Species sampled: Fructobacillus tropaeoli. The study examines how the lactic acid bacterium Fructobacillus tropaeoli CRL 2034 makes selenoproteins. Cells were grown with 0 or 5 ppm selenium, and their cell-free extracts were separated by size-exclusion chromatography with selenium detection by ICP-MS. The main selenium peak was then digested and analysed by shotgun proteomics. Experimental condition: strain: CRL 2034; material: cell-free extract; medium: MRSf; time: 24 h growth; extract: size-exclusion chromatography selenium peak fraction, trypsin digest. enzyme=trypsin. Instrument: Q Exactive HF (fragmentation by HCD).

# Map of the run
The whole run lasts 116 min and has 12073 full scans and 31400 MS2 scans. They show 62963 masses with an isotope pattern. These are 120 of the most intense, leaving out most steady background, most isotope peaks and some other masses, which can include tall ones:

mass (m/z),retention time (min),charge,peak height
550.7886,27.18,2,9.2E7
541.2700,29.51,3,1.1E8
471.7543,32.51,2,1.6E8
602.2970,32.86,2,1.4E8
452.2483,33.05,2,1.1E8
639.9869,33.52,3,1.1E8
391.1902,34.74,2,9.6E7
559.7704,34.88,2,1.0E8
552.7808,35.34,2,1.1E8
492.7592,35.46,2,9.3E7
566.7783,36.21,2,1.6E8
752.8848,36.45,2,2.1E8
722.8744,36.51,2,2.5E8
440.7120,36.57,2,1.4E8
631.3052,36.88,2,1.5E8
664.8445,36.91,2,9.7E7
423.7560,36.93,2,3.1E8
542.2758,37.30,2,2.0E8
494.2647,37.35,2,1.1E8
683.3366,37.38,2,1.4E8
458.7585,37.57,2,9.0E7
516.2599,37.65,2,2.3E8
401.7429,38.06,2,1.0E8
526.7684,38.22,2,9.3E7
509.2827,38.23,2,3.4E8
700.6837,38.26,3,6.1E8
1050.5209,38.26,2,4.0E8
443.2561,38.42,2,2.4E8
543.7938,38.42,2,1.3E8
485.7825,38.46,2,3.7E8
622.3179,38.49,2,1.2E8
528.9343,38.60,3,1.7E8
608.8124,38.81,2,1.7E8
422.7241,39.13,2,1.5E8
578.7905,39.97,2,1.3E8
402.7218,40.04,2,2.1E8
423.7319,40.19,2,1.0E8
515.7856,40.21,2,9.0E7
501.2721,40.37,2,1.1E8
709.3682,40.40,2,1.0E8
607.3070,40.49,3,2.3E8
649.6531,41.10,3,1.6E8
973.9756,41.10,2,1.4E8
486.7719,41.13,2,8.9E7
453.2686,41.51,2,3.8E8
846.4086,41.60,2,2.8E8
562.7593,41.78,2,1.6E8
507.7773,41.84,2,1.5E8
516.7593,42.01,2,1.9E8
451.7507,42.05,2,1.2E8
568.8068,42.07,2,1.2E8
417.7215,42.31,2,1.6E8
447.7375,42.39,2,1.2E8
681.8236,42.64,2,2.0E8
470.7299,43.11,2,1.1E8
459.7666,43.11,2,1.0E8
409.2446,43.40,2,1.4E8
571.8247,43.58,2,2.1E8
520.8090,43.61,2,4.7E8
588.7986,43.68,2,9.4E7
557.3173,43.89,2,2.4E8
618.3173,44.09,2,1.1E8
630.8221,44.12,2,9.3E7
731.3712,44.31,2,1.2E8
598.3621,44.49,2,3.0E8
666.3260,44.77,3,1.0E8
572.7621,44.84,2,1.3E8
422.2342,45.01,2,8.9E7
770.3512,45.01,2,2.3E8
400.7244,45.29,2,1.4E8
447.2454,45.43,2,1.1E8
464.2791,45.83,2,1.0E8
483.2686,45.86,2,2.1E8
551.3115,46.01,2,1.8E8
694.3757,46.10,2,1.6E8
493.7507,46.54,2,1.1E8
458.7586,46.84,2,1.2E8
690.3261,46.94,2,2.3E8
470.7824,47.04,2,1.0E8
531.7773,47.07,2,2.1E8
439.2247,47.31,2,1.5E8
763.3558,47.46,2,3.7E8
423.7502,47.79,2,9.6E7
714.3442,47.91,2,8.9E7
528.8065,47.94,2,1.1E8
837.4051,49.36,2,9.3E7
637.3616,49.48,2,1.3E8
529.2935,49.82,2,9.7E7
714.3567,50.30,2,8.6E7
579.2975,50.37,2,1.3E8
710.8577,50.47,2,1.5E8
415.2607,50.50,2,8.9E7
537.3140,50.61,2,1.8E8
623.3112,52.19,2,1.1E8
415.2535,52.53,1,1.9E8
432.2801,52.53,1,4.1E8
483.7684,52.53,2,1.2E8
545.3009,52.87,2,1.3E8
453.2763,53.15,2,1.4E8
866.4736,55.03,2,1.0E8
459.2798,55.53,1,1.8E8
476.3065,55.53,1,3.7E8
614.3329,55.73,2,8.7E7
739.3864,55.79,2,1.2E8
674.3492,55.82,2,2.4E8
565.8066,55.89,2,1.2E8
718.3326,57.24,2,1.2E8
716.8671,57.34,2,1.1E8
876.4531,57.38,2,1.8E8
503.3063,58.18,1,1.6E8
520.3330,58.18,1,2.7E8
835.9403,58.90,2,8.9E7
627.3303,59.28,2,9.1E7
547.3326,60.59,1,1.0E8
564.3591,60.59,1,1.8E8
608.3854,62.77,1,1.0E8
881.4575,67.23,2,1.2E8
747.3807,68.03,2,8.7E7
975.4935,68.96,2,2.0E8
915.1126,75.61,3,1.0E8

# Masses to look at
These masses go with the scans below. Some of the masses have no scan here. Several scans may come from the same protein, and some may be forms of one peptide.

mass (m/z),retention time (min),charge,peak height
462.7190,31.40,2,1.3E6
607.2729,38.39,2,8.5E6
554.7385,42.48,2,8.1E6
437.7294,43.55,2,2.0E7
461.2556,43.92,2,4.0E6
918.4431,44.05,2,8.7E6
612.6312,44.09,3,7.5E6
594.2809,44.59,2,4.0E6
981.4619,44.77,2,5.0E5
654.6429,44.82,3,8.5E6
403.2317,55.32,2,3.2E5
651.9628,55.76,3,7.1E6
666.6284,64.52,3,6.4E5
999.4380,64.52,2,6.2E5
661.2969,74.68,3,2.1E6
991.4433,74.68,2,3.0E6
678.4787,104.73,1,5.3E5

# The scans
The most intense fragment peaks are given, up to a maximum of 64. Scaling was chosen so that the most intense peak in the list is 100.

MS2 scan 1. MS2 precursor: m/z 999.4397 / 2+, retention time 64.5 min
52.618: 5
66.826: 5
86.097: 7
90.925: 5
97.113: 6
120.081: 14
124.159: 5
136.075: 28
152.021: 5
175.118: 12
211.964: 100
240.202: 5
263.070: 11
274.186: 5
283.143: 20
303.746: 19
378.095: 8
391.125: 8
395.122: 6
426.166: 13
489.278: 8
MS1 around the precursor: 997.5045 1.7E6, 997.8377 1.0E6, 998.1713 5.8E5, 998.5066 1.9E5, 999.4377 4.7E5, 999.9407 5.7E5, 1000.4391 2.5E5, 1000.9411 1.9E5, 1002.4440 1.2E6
First choice: YFDM[+15.9949]DQVFNDAFNTVR
Probability correct: 0.90
From: UDP-galactopyranose mutase (Glf) (R53137_KAKDMLNK_00475, A0ABM9MQX2)
Fragment matches: imm(F) = 120.081, imm(Y) = 136.075, y1 = 175.118, y2 = 274.186, a2 = 283.143, int. DM[+15.9949]D = 378.095, int. M[+15.9949]DQ = 391.125, b3 = 426.166, y4 = 489.278

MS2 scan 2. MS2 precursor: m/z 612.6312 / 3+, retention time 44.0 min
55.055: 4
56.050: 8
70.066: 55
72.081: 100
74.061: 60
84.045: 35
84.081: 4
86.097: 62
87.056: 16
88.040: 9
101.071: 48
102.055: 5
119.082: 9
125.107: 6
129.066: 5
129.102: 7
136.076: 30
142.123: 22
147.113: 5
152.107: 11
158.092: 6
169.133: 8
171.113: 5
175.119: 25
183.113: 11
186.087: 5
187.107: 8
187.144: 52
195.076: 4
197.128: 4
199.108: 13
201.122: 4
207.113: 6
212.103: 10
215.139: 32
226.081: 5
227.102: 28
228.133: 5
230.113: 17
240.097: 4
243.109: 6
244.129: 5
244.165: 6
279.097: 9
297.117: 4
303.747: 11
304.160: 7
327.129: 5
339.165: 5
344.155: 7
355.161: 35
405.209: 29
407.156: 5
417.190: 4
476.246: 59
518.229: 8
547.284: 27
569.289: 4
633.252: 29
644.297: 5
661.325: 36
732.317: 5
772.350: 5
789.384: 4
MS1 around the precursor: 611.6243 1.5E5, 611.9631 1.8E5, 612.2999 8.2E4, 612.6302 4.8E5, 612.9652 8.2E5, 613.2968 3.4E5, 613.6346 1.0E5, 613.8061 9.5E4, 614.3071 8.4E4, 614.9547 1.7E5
First choice: LTPEQYDVTQNAATER
Probability correct: 0.99
From: Peptide methionine sulfoxide reductase MsrB (msrB, A0A3F3H141)
Fragment matches: imm(P) = 70.066, imm(V) = 72.081, imm(T) = 74.061, imm(E-H2O) = 84.045, imm(L/I) = 86.097, imm(N) = 87.056, imm(D) = 88.040, imm(Q) = 101.071, imm(E) = 102.055, imm(Y) = 136.076, y1-NH3 = 158.092, int. TP-CO = 171.113, y1 = 175.119, int. VT-H2O = 183.113, int. NA = 186.087, a2 = 187.144, b2-H2O = 197.128, int. TP = 199.108, int. VT = 201.122, b2 = 215.139, int. PE = 227.102, y4-NH3^2 = 230.113, int. QN = 243.109, int. AAT = 244.129, int. YD = 279.097, y2 = 304.160, int. TQN = 344.155, int. PEQ = 355.161, y3 = 405.209, int. QYD = 407.156, y4 = 476.246, y5 = 547.284, b5 = 569.289, int. PEQYD = 633.252, y6-NH3 = 644.297, y6 = 661.325, int. PEQYDV = 732.317, y7-NH3 = 772.350, y7 = 789.384

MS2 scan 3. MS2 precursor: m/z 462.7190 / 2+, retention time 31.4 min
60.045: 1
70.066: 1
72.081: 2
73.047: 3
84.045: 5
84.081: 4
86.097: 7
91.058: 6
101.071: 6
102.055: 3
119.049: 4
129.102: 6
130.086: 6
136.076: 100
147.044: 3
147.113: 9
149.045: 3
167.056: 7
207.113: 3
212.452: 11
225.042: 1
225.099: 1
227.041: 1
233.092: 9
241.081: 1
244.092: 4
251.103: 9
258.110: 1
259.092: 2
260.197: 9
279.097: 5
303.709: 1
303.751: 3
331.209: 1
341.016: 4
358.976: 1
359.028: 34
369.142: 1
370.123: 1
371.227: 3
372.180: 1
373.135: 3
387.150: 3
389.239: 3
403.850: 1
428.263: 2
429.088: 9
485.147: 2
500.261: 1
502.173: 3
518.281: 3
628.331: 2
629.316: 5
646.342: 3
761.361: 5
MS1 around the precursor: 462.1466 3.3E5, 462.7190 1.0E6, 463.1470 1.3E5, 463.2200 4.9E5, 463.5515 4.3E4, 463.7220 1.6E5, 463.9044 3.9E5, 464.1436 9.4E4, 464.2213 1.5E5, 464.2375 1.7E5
First choice: YDQEELK
Probability correct: 0.99
From: Peptide methionine sulfoxide reductase MsrB (msrB, A0A3F3H141)
Fragment matches: imm(E-H2O) = 84.045, imm(K-NH3) = 84.081, imm(L/I) = 86.097, imm(Q) = 101.071, imm(E) = 102.055, y1-H2O = 129.102, y1-NH3 = 130.086, imm(Y) = 136.076, y1 = 147.113, int. EE-H2O = 241.081, int. DQ = 244.092, a2 = 251.103, int. QE = 258.110, int. EE = 259.092, y2 = 260.197, b2 = 279.097, int. QEE-H2O = 369.142, y3-H2O = 371.227, y6-H2O^2 = 372.180, int. DQE = 373.135, int. QEE = 387.150, y3 = 389.239, y4 = 518.281, y5-H2O = 628.331, y5-NH3 = 629.316, y5 = 646.342, y6 = 761.361

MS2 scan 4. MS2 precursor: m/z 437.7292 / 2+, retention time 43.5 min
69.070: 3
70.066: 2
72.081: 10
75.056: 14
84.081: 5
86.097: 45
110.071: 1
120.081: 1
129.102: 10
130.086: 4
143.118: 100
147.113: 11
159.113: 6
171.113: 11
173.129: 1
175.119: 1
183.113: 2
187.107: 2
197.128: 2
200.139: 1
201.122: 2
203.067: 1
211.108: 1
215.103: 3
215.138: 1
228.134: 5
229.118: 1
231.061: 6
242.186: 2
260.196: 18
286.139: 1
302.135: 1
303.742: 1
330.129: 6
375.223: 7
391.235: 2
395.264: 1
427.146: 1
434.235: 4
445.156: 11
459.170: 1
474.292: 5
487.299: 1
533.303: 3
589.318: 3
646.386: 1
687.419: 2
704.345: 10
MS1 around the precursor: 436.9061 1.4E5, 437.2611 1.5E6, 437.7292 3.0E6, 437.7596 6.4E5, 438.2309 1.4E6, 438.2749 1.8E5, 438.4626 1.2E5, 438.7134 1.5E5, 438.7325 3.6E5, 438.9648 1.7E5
First choice: GIDDVDLK
Probability correct: 0.99
From: Peptide methionine sulfoxide reductase MsrB (msrB, A0A3F3H141)
Fragment matches: imm(V) = 72.081, imm(K-NH3) = 84.081, imm(L/I) = 86.097, y1-H2O = 129.102, y1-NH3 = 130.086, a2 = 143.118, y1 = 147.113, b2 = 171.113, int. DV-CO = 187.107, int. ID-CO = 201.122, int. DD-CO = 203.067, int. DV = 215.103, int. ID = 229.118, int. DD = 231.061, y2-H2O = 242.186, y2 = 260.196, b3 = 286.139, int. DDV = 330.129, y3 = 375.223, int. DDVD = 445.156, y4 = 474.292, y5 = 589.318, y6 = 704.345

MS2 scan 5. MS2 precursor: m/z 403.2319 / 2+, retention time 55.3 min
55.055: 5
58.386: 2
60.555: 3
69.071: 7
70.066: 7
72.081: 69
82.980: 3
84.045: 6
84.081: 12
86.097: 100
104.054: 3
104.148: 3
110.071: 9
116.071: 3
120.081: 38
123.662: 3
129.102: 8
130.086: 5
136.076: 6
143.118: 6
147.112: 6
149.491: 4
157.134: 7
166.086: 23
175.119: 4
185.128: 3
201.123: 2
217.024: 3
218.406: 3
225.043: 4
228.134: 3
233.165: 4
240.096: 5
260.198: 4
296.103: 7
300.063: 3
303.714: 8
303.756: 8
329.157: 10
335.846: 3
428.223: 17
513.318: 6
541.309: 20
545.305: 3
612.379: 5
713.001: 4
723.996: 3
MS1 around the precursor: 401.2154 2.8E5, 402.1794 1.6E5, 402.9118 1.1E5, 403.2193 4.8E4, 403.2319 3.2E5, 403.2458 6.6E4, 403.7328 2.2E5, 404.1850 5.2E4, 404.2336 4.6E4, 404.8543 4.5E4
First choice: unknown

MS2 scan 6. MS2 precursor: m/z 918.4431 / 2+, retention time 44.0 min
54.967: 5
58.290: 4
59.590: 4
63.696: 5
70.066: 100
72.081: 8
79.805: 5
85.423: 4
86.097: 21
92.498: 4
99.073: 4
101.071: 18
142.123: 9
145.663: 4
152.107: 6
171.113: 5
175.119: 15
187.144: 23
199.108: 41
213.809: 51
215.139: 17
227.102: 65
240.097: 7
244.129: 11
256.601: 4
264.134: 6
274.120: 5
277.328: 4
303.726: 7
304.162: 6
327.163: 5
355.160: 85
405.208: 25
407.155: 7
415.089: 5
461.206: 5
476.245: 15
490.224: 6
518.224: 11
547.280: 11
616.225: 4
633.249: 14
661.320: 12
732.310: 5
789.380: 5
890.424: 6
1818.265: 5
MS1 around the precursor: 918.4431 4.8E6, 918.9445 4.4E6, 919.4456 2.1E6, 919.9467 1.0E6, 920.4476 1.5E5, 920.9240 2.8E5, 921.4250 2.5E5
The same neutral mass as scan 2, at another charge and at about the same time. The peaks in common include scan 2's b2, y1, y2, y3, y4, y5, y6 and y7.
First choice: LTPEQYDVTQNAATER
Probability correct: 0.99
From: Peptide methionine sulfoxide reductase MsrB (msrB, A0A3F3H141)
Fragment matches: imm(P) = 70.066, imm(V) = 72.081, imm(L/I) = 86.097, imm(Q) = 101.071, y1 = 175.119, a2 = 187.144, b2 = 215.139, int. AAT = 244.129, y2 = 304.162, int. PEQ = 355.160, y3 = 405.208, int. QYD = 407.155, y4 = 476.245, int. PEQY = 518.224, y5 = 547.280, int. PEQYD = 633.249, y6 = 661.320, y7 = 789.380, y8 = 890.424

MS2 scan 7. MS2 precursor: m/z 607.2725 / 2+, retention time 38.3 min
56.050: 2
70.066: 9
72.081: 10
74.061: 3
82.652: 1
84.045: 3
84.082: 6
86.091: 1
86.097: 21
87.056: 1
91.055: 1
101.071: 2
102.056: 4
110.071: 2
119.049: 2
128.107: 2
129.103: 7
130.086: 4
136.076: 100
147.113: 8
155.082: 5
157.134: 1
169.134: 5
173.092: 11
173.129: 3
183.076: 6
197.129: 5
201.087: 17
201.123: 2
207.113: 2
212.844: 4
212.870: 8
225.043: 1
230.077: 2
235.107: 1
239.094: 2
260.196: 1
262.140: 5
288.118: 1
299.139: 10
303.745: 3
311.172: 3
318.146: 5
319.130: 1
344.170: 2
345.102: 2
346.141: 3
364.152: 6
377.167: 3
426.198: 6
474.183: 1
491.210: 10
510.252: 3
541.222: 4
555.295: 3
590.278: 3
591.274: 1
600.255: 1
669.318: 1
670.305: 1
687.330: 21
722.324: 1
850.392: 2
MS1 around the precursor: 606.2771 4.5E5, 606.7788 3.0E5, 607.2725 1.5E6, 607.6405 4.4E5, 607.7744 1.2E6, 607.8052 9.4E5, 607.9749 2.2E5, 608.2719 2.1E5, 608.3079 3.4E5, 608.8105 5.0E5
First choice: EAYYPVNDDK
Probability correct: 0.99
From: UDP-galactopyranose mutase (Glf) (R53137_KAKDMLNK_00475, A0ABM9MQX2)
Fragment matches: imm(P) = 70.066, imm(V) = 72.081, imm(E-H2O) = 84.045, imm(K-NH3) = 84.082, imm(N) = 87.056, a1 = 102.056, y1-H2O = 129.103, y1-NH3 = 130.086, imm(Y) = 136.076, y1 = 147.113, int. PV-CO = 169.134, a2 = 173.092, b2-H2O = 183.076, int. PV = 197.129, b2 = 201.087, int. AY-CO = 207.113, int. ND = 230.077, int. AY = 235.107, y2 = 262.140, int. PVN = 311.172, y6^2 = 344.170, int. NDD = 345.102, b3-H2O = 346.141, b3 = 364.152, y3 = 377.167, int. PVND = 426.198, y4-NH3 = 474.183, y4 = 491.210, int. PVNDD = 541.222, y5 = 590.278, y6-H2O = 669.318, y6-NH3 = 670.305, y6 = 687.330, y7 = 850.392

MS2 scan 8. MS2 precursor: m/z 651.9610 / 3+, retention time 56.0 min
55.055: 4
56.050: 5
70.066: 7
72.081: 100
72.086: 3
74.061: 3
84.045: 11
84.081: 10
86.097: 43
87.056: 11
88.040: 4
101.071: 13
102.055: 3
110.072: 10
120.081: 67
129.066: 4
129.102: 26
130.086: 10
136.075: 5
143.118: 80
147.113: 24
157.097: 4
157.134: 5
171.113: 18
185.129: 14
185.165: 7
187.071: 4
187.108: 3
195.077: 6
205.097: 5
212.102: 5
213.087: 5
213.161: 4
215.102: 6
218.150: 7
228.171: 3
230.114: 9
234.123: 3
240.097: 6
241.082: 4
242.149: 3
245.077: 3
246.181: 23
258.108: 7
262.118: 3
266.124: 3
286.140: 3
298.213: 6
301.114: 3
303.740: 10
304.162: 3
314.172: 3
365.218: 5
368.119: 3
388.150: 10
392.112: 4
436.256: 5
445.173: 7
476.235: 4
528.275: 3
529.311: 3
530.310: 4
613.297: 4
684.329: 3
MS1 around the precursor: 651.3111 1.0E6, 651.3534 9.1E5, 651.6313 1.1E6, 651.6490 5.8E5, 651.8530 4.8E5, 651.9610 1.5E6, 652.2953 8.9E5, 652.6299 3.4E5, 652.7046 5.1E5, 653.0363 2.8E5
First choice: QEFGVADDFNFAHDDVK
Probability correct: 0.90
From: UDP-galactopyranose mutase (Glf) (R53137_KAKDMLNK_00475, A0ABM9MQX2)
Fragment matches: imm(V) = 72.081, y1^2 = 74.061, imm(E-H2O) = 84.045, imm(K-NH3) = 84.081, imm(N) = 87.056, imm(D) = 88.040, a1 = 101.071, imm(E) = 102.055, imm(H) = 110.072, imm(F) = 120.081, y1-H2O = 129.102, y1-NH3 = 130.086, int. VA-CO = 143.118, y1 = 147.113, int. GV = 157.097, int. VA = 171.113, int. AD = 187.071, int. DV-CO = 187.108, int. FG = 205.097, int. DV = 215.102, y2-H2O = 228.171, a2 = 230.114, int. FN-CO = 234.123, b2-H2O = 240.097, b2-NH3 = 241.082, y2 = 246.181, b2 = 258.108, int. FN = 262.118, int. VAD = 286.140, int. HDD = 368.119, b3-NH3 = 388.150, b4-NH3 = 445.173, y4 = 476.235, y5 = 613.297, y6 = 684.329

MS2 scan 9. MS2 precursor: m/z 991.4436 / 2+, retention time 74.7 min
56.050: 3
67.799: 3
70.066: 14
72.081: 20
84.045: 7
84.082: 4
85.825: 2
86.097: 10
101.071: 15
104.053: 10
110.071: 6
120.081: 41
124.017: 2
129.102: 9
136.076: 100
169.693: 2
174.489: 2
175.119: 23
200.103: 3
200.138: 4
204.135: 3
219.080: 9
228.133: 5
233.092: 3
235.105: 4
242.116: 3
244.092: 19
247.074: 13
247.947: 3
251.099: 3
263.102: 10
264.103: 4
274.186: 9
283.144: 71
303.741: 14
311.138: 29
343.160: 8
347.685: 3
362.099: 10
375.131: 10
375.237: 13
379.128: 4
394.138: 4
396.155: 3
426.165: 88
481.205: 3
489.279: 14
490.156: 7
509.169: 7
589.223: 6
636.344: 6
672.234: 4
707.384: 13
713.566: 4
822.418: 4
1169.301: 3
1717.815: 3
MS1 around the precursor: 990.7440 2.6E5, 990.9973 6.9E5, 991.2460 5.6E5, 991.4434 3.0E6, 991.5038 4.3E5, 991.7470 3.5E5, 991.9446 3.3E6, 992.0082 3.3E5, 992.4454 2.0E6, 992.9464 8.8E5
Compared with scan 1, the neutral mass is about 15.99 Da lighter. The peaks in common include scan 1's b3, y1, y2 and y4.
First choice: YFDMDQVFNDAFNTVR
Probability correct: 0.99
From: UDP-galactopyranose mutase (Glf) (R53137_KAKDMLNK_00475, A0ABM9MQX2)
Fragment matches: imm(V) = 72.081, imm(Q-NH3) = 84.045, imm(Q) = 101.071, imm(M) = 104.053, imm(F) = 120.081, imm(Y) = 136.076, y1 = 175.119, int. QV-CO = 200.138, int. DM-CO = 219.080, int. QV = 228.133, int. FD-CO = 235.105, int. DQ = 244.092, int. DM = 247.074, int. FD = 263.102, y2 = 274.186, a2 = 283.144, b2 = 311.138, int. DQV = 343.160, int. DMD = 362.099, int. MDQ = 375.131, y3 = 375.237, b3 = 426.165, y4 = 489.279, int. DMDQ = 490.156, int. FDMD = 509.169, y5 = 636.344, b5 = 672.234, y6 = 707.384, y7 = 822.418

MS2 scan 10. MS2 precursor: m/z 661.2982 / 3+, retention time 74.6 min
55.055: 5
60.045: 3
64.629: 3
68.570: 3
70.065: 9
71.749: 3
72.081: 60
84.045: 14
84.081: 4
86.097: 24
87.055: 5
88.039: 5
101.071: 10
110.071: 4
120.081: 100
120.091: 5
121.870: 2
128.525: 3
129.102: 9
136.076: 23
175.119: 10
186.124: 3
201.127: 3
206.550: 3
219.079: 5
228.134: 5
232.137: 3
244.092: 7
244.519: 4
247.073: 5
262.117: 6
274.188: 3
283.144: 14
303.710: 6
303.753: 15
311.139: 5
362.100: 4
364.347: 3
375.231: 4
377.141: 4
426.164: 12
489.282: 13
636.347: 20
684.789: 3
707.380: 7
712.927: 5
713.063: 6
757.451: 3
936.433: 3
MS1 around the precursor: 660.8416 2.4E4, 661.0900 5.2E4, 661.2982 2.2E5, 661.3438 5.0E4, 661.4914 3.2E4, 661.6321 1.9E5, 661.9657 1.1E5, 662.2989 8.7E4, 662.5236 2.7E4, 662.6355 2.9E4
Same neutral mass as scan 9, in a different charge state and at about the same time. The peaks in common include that scan's b2, b3, y1, y2, y3, y4, y5 and y6.
First choice: YFDMDQVFNDAFNTVR
Probability correct: 0.99
From: UDP-galactopyranose mutase (Glf) (R53137_KAKDMLNK_00475, A0ABM9MQX2)
Fragment matches: imm(V) = 72.081, imm(Q-NH3) = 84.045, imm(N) = 87.055, imm(D) = 88.039, imm(Q) = 101.071, imm(F) = 120.081, imm(Y) = 136.076, y1 = 175.119, int. DM-CO = 219.079, int. QV = 228.134, int. DQ = 244.092, int. DM = 247.073, int. FN = 262.117, y2 = 274.188, a2 = 283.144, b2 = 311.139, int. DMD = 362.100, y3 = 375.231, b3 = 426.164, y4 = 489.282, y5 = 636.347, y6 = 707.380

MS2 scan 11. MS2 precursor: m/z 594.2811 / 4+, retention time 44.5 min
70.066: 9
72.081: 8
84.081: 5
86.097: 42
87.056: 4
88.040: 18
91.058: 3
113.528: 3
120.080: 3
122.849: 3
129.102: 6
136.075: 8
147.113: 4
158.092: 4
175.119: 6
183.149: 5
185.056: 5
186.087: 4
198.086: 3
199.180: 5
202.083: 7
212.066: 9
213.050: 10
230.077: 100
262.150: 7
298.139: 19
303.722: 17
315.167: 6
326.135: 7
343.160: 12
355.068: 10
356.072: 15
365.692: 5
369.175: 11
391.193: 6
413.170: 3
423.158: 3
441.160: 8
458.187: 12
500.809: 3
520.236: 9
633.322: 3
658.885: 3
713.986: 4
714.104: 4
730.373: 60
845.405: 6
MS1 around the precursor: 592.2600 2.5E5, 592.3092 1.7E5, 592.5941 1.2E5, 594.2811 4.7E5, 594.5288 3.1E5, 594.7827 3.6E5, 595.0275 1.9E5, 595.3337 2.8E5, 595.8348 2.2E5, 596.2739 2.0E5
First choice: no peptide assigned

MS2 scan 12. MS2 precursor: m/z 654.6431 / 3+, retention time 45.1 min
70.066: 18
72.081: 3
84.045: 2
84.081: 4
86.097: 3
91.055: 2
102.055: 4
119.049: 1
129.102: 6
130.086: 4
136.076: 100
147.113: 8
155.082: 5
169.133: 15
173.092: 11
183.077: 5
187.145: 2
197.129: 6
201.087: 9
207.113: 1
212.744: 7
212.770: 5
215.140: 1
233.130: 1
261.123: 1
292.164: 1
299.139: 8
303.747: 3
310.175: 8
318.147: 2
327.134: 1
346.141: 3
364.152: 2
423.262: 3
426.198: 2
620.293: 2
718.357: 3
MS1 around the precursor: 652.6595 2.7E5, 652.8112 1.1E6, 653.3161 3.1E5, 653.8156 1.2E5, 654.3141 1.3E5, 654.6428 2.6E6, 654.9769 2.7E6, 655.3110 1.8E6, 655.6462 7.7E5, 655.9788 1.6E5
Against scan 7, this peptide measures about 748.38 Da heavier. The peaks in common include scan 7's b2, b3 and y1. Shifted by that mass, divided by the ion's charge: scan 7's y6^2 to 718.357 (y12^2 here).
First choice: EAYYPVNDDKNTELYK
Probability correct: 0.90
From: UDP-galactopyranose mutase (Glf) (R53137_KAKDMLNK_00475, A0ABM9MQX2)
Fragment matches: imm(P) = 70.066, imm(V) = 72.081, imm(E-H2O) = 84.045, imm(K-NH3) = 84.081, imm(L/I) = 86.097, a1 = 102.055, y1-H2O = 129.102, y1-NH3 = 130.086, imm(Y) = 136.076, y1 = 147.113, int. PV-CO = 169.133, a2 = 173.092, b2-H2O = 183.077, int. PV = 197.129, b2 = 201.087, int. YP-CO = 233.130, int. YP = 261.123, y2-H2O = 292.164, int. YY-CO = 299.139, y2 = 310.175, int. YY = 327.134, b3-H2O = 346.141, b3 = 364.152, y3 = 423.262, int. PVND = 426.198, y10^2 = 620.293, y12^2 = 718.357

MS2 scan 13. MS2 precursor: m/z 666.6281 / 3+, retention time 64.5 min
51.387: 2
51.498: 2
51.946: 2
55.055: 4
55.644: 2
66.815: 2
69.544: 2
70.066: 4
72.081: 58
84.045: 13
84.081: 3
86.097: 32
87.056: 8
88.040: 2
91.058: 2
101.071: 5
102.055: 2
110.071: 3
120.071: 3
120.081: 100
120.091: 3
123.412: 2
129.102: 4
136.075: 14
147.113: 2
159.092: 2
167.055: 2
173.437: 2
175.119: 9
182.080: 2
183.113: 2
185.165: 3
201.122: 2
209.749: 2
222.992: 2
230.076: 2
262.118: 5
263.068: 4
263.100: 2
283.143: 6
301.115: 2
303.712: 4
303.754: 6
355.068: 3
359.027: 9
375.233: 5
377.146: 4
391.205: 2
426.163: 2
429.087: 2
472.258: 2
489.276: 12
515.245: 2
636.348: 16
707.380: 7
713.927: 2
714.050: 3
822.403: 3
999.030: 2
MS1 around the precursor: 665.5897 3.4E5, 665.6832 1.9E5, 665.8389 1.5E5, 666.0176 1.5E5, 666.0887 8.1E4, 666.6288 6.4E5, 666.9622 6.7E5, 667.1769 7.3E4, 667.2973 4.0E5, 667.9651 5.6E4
The same neutral mass as scan 1, at another charge and at about the same time. Recurring here: that scan's b3, y1 and y4.
First choice: YFDM[+15.9949]DQVFNDAFNTVR
Probability correct: 0.90
From: UDP-galactopyranose mutase (Glf) (R53137_KAKDMLNK_00475, A0ABM9MQX2)
Fragment matches: imm(V) = 72.081, imm(Q-NH3) = 84.045, imm(N) = 87.056, imm(D) = 88.040, imm(Q) = 101.071, imm(F) = 120.081, imm(Y) = 136.075, y1 = 175.119, int. TV-H2O = 183.113, int. TV = 201.122, int. ND = 230.076, int. FN = 262.118, int. DM[+15.9949] = 263.068, int. FD = 263.100, a2 = 283.143, int. NDA = 301.115, y3 = 375.233, int. FND = 377.146, b3 = 426.163, y4 = 489.276, y5 = 636.348, y6 = 707.380, y7 = 822.403

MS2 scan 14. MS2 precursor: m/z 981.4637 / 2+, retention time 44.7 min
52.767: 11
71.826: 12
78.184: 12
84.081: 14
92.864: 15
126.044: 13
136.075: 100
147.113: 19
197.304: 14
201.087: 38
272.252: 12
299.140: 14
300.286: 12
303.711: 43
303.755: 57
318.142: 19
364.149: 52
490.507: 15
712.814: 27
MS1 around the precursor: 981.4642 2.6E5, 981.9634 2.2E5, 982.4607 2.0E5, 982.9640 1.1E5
Same neutral mass as scan 12, in a different charge state and at about the same time. The peaks in common include that scan's b2, b3 and y1.
First choice: EAYYPVNDDKNTELYK
Probability correct: 0.60
From: UDP-galactopyranose mutase (Glf) (R53137_KAKDMLNK_00475, A0ABM9MQX2), if the peptide is right
Fragment matches: imm(K-NH3) = 84.081, imm(Y) = 136.075, y1 = 147.113, b2 = 201.087, b3 = 364.149

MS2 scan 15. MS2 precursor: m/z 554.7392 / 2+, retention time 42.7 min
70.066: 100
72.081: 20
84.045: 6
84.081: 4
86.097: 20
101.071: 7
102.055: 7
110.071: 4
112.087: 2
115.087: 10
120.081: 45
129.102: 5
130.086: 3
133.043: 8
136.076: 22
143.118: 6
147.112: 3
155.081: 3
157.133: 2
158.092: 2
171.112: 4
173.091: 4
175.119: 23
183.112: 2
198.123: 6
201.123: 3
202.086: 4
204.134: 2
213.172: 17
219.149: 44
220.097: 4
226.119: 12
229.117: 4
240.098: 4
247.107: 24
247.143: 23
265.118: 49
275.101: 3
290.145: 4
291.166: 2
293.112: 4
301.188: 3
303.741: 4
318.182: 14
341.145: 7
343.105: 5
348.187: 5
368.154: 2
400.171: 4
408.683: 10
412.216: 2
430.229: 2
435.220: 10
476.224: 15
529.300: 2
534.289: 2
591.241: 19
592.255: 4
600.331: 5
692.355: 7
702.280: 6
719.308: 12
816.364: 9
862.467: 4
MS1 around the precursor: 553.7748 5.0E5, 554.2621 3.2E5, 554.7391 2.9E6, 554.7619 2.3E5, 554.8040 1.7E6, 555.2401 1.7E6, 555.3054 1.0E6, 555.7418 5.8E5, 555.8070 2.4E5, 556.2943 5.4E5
First choice: EYPQDWDR
Probability correct: 0.99
From: UDP-galactopyranose mutase (Glf) (R53137_KAKDMLNK_00475, A0ABM9MQX2)
Fragment matches: imm(P) = 70.066, imm(E-H2O) = 84.045, imm(Q) = 101.071, a1 = 102.055, imm(R-NH3) = 112.087, imm(Y) = 136.076, y1-NH3 = 158.092, y1 = 175.119, int. PQ-CO = 198.123, int. PQ = 226.119, a2 = 265.118, b2-H2O = 275.101, y2 = 290.145, b2 = 293.112, int. PQD = 341.145, y6-NH3^2 = 400.171, y6^2 = 408.683, y3 = 476.224, y5-NH3 = 702.280, y5 = 719.308, y6 = 816.364
Apparently also in the isolation window: FVAVTGVSGSGK, 2+, precursor 554.80. Ions: y1 = 147.112, y2 = 204.134, b2 = 247.143, y3 = 291.166, b3 = 318.182, y4 = 348.187, y5 = 435.220, y6 = 534.289, y8 = 692.355

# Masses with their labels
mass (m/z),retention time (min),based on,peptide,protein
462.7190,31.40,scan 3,YDQEELK,msrB
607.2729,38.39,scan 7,EAYYPVNDDK,UDP-galactopyranose mutase (Glf) (A0ABM9MQX2)
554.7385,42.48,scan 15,EYPQDWDR,UDP-galactopyranose mutase (Glf) (A0ABM9MQX2)
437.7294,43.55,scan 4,GIDDVDLK,msrB
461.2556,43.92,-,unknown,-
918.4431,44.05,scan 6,LTPEQYDVTQNAATER,msrB
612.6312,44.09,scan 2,LTPEQYDVTQNAATER,msrB
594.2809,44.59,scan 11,unknown,-
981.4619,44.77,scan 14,EAYYPVNDDKNTELYK (uncertain),"UDP-galactopyranose mutase (Glf) (A0ABM9MQX2), if the peptide is right"
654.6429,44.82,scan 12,EAYYPVNDDKNTELYK,UDP-galactopyranose mutase (Glf) (A0ABM9MQX2)
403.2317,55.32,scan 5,unknown,-
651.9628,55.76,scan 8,QEFGVADDFNFAHDDVK,UDP-galactopyranose mutase (Glf) (A0ABM9MQX2)
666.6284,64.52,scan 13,YFDM[+15.9949]DQVFNDAFNTVR,UDP-galactopyranose mutase (Glf) (A0ABM9MQX2)
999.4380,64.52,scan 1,YFDM[+15.9949]DQVFNDAFNTVR,UDP-galactopyranose mutase (Glf) (A0ABM9MQX2)
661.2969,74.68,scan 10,YFDMDQVFNDAFNTVR,UDP-galactopyranose mutase (Glf) (A0ABM9MQX2)
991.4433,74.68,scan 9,YFDMDQVFNDAFNTVR,UDP-galactopyranose mutase (Glf) (A0ABM9MQX2)
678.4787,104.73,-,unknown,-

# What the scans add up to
- Scans 1, 7, 8, 9, 10, 12, 13 and 15: 5 peptides of UDP-galactopyranose mutase (Glf) (R53137_KAKDMLNK_00475, A0ABM9MQX2). These scans cover residues 315-322, 325-340 and 364-396 of its 396 residues. Scan 14 may belong here too.
- Scans 2, 3, 4 and 6: 3 peptides of Peptide methionine sulfoxide reductase MsrB (msrB, A0A3F3H141). These scans cover residues 4-10, 13-28 and 71-78 of its 145 residues.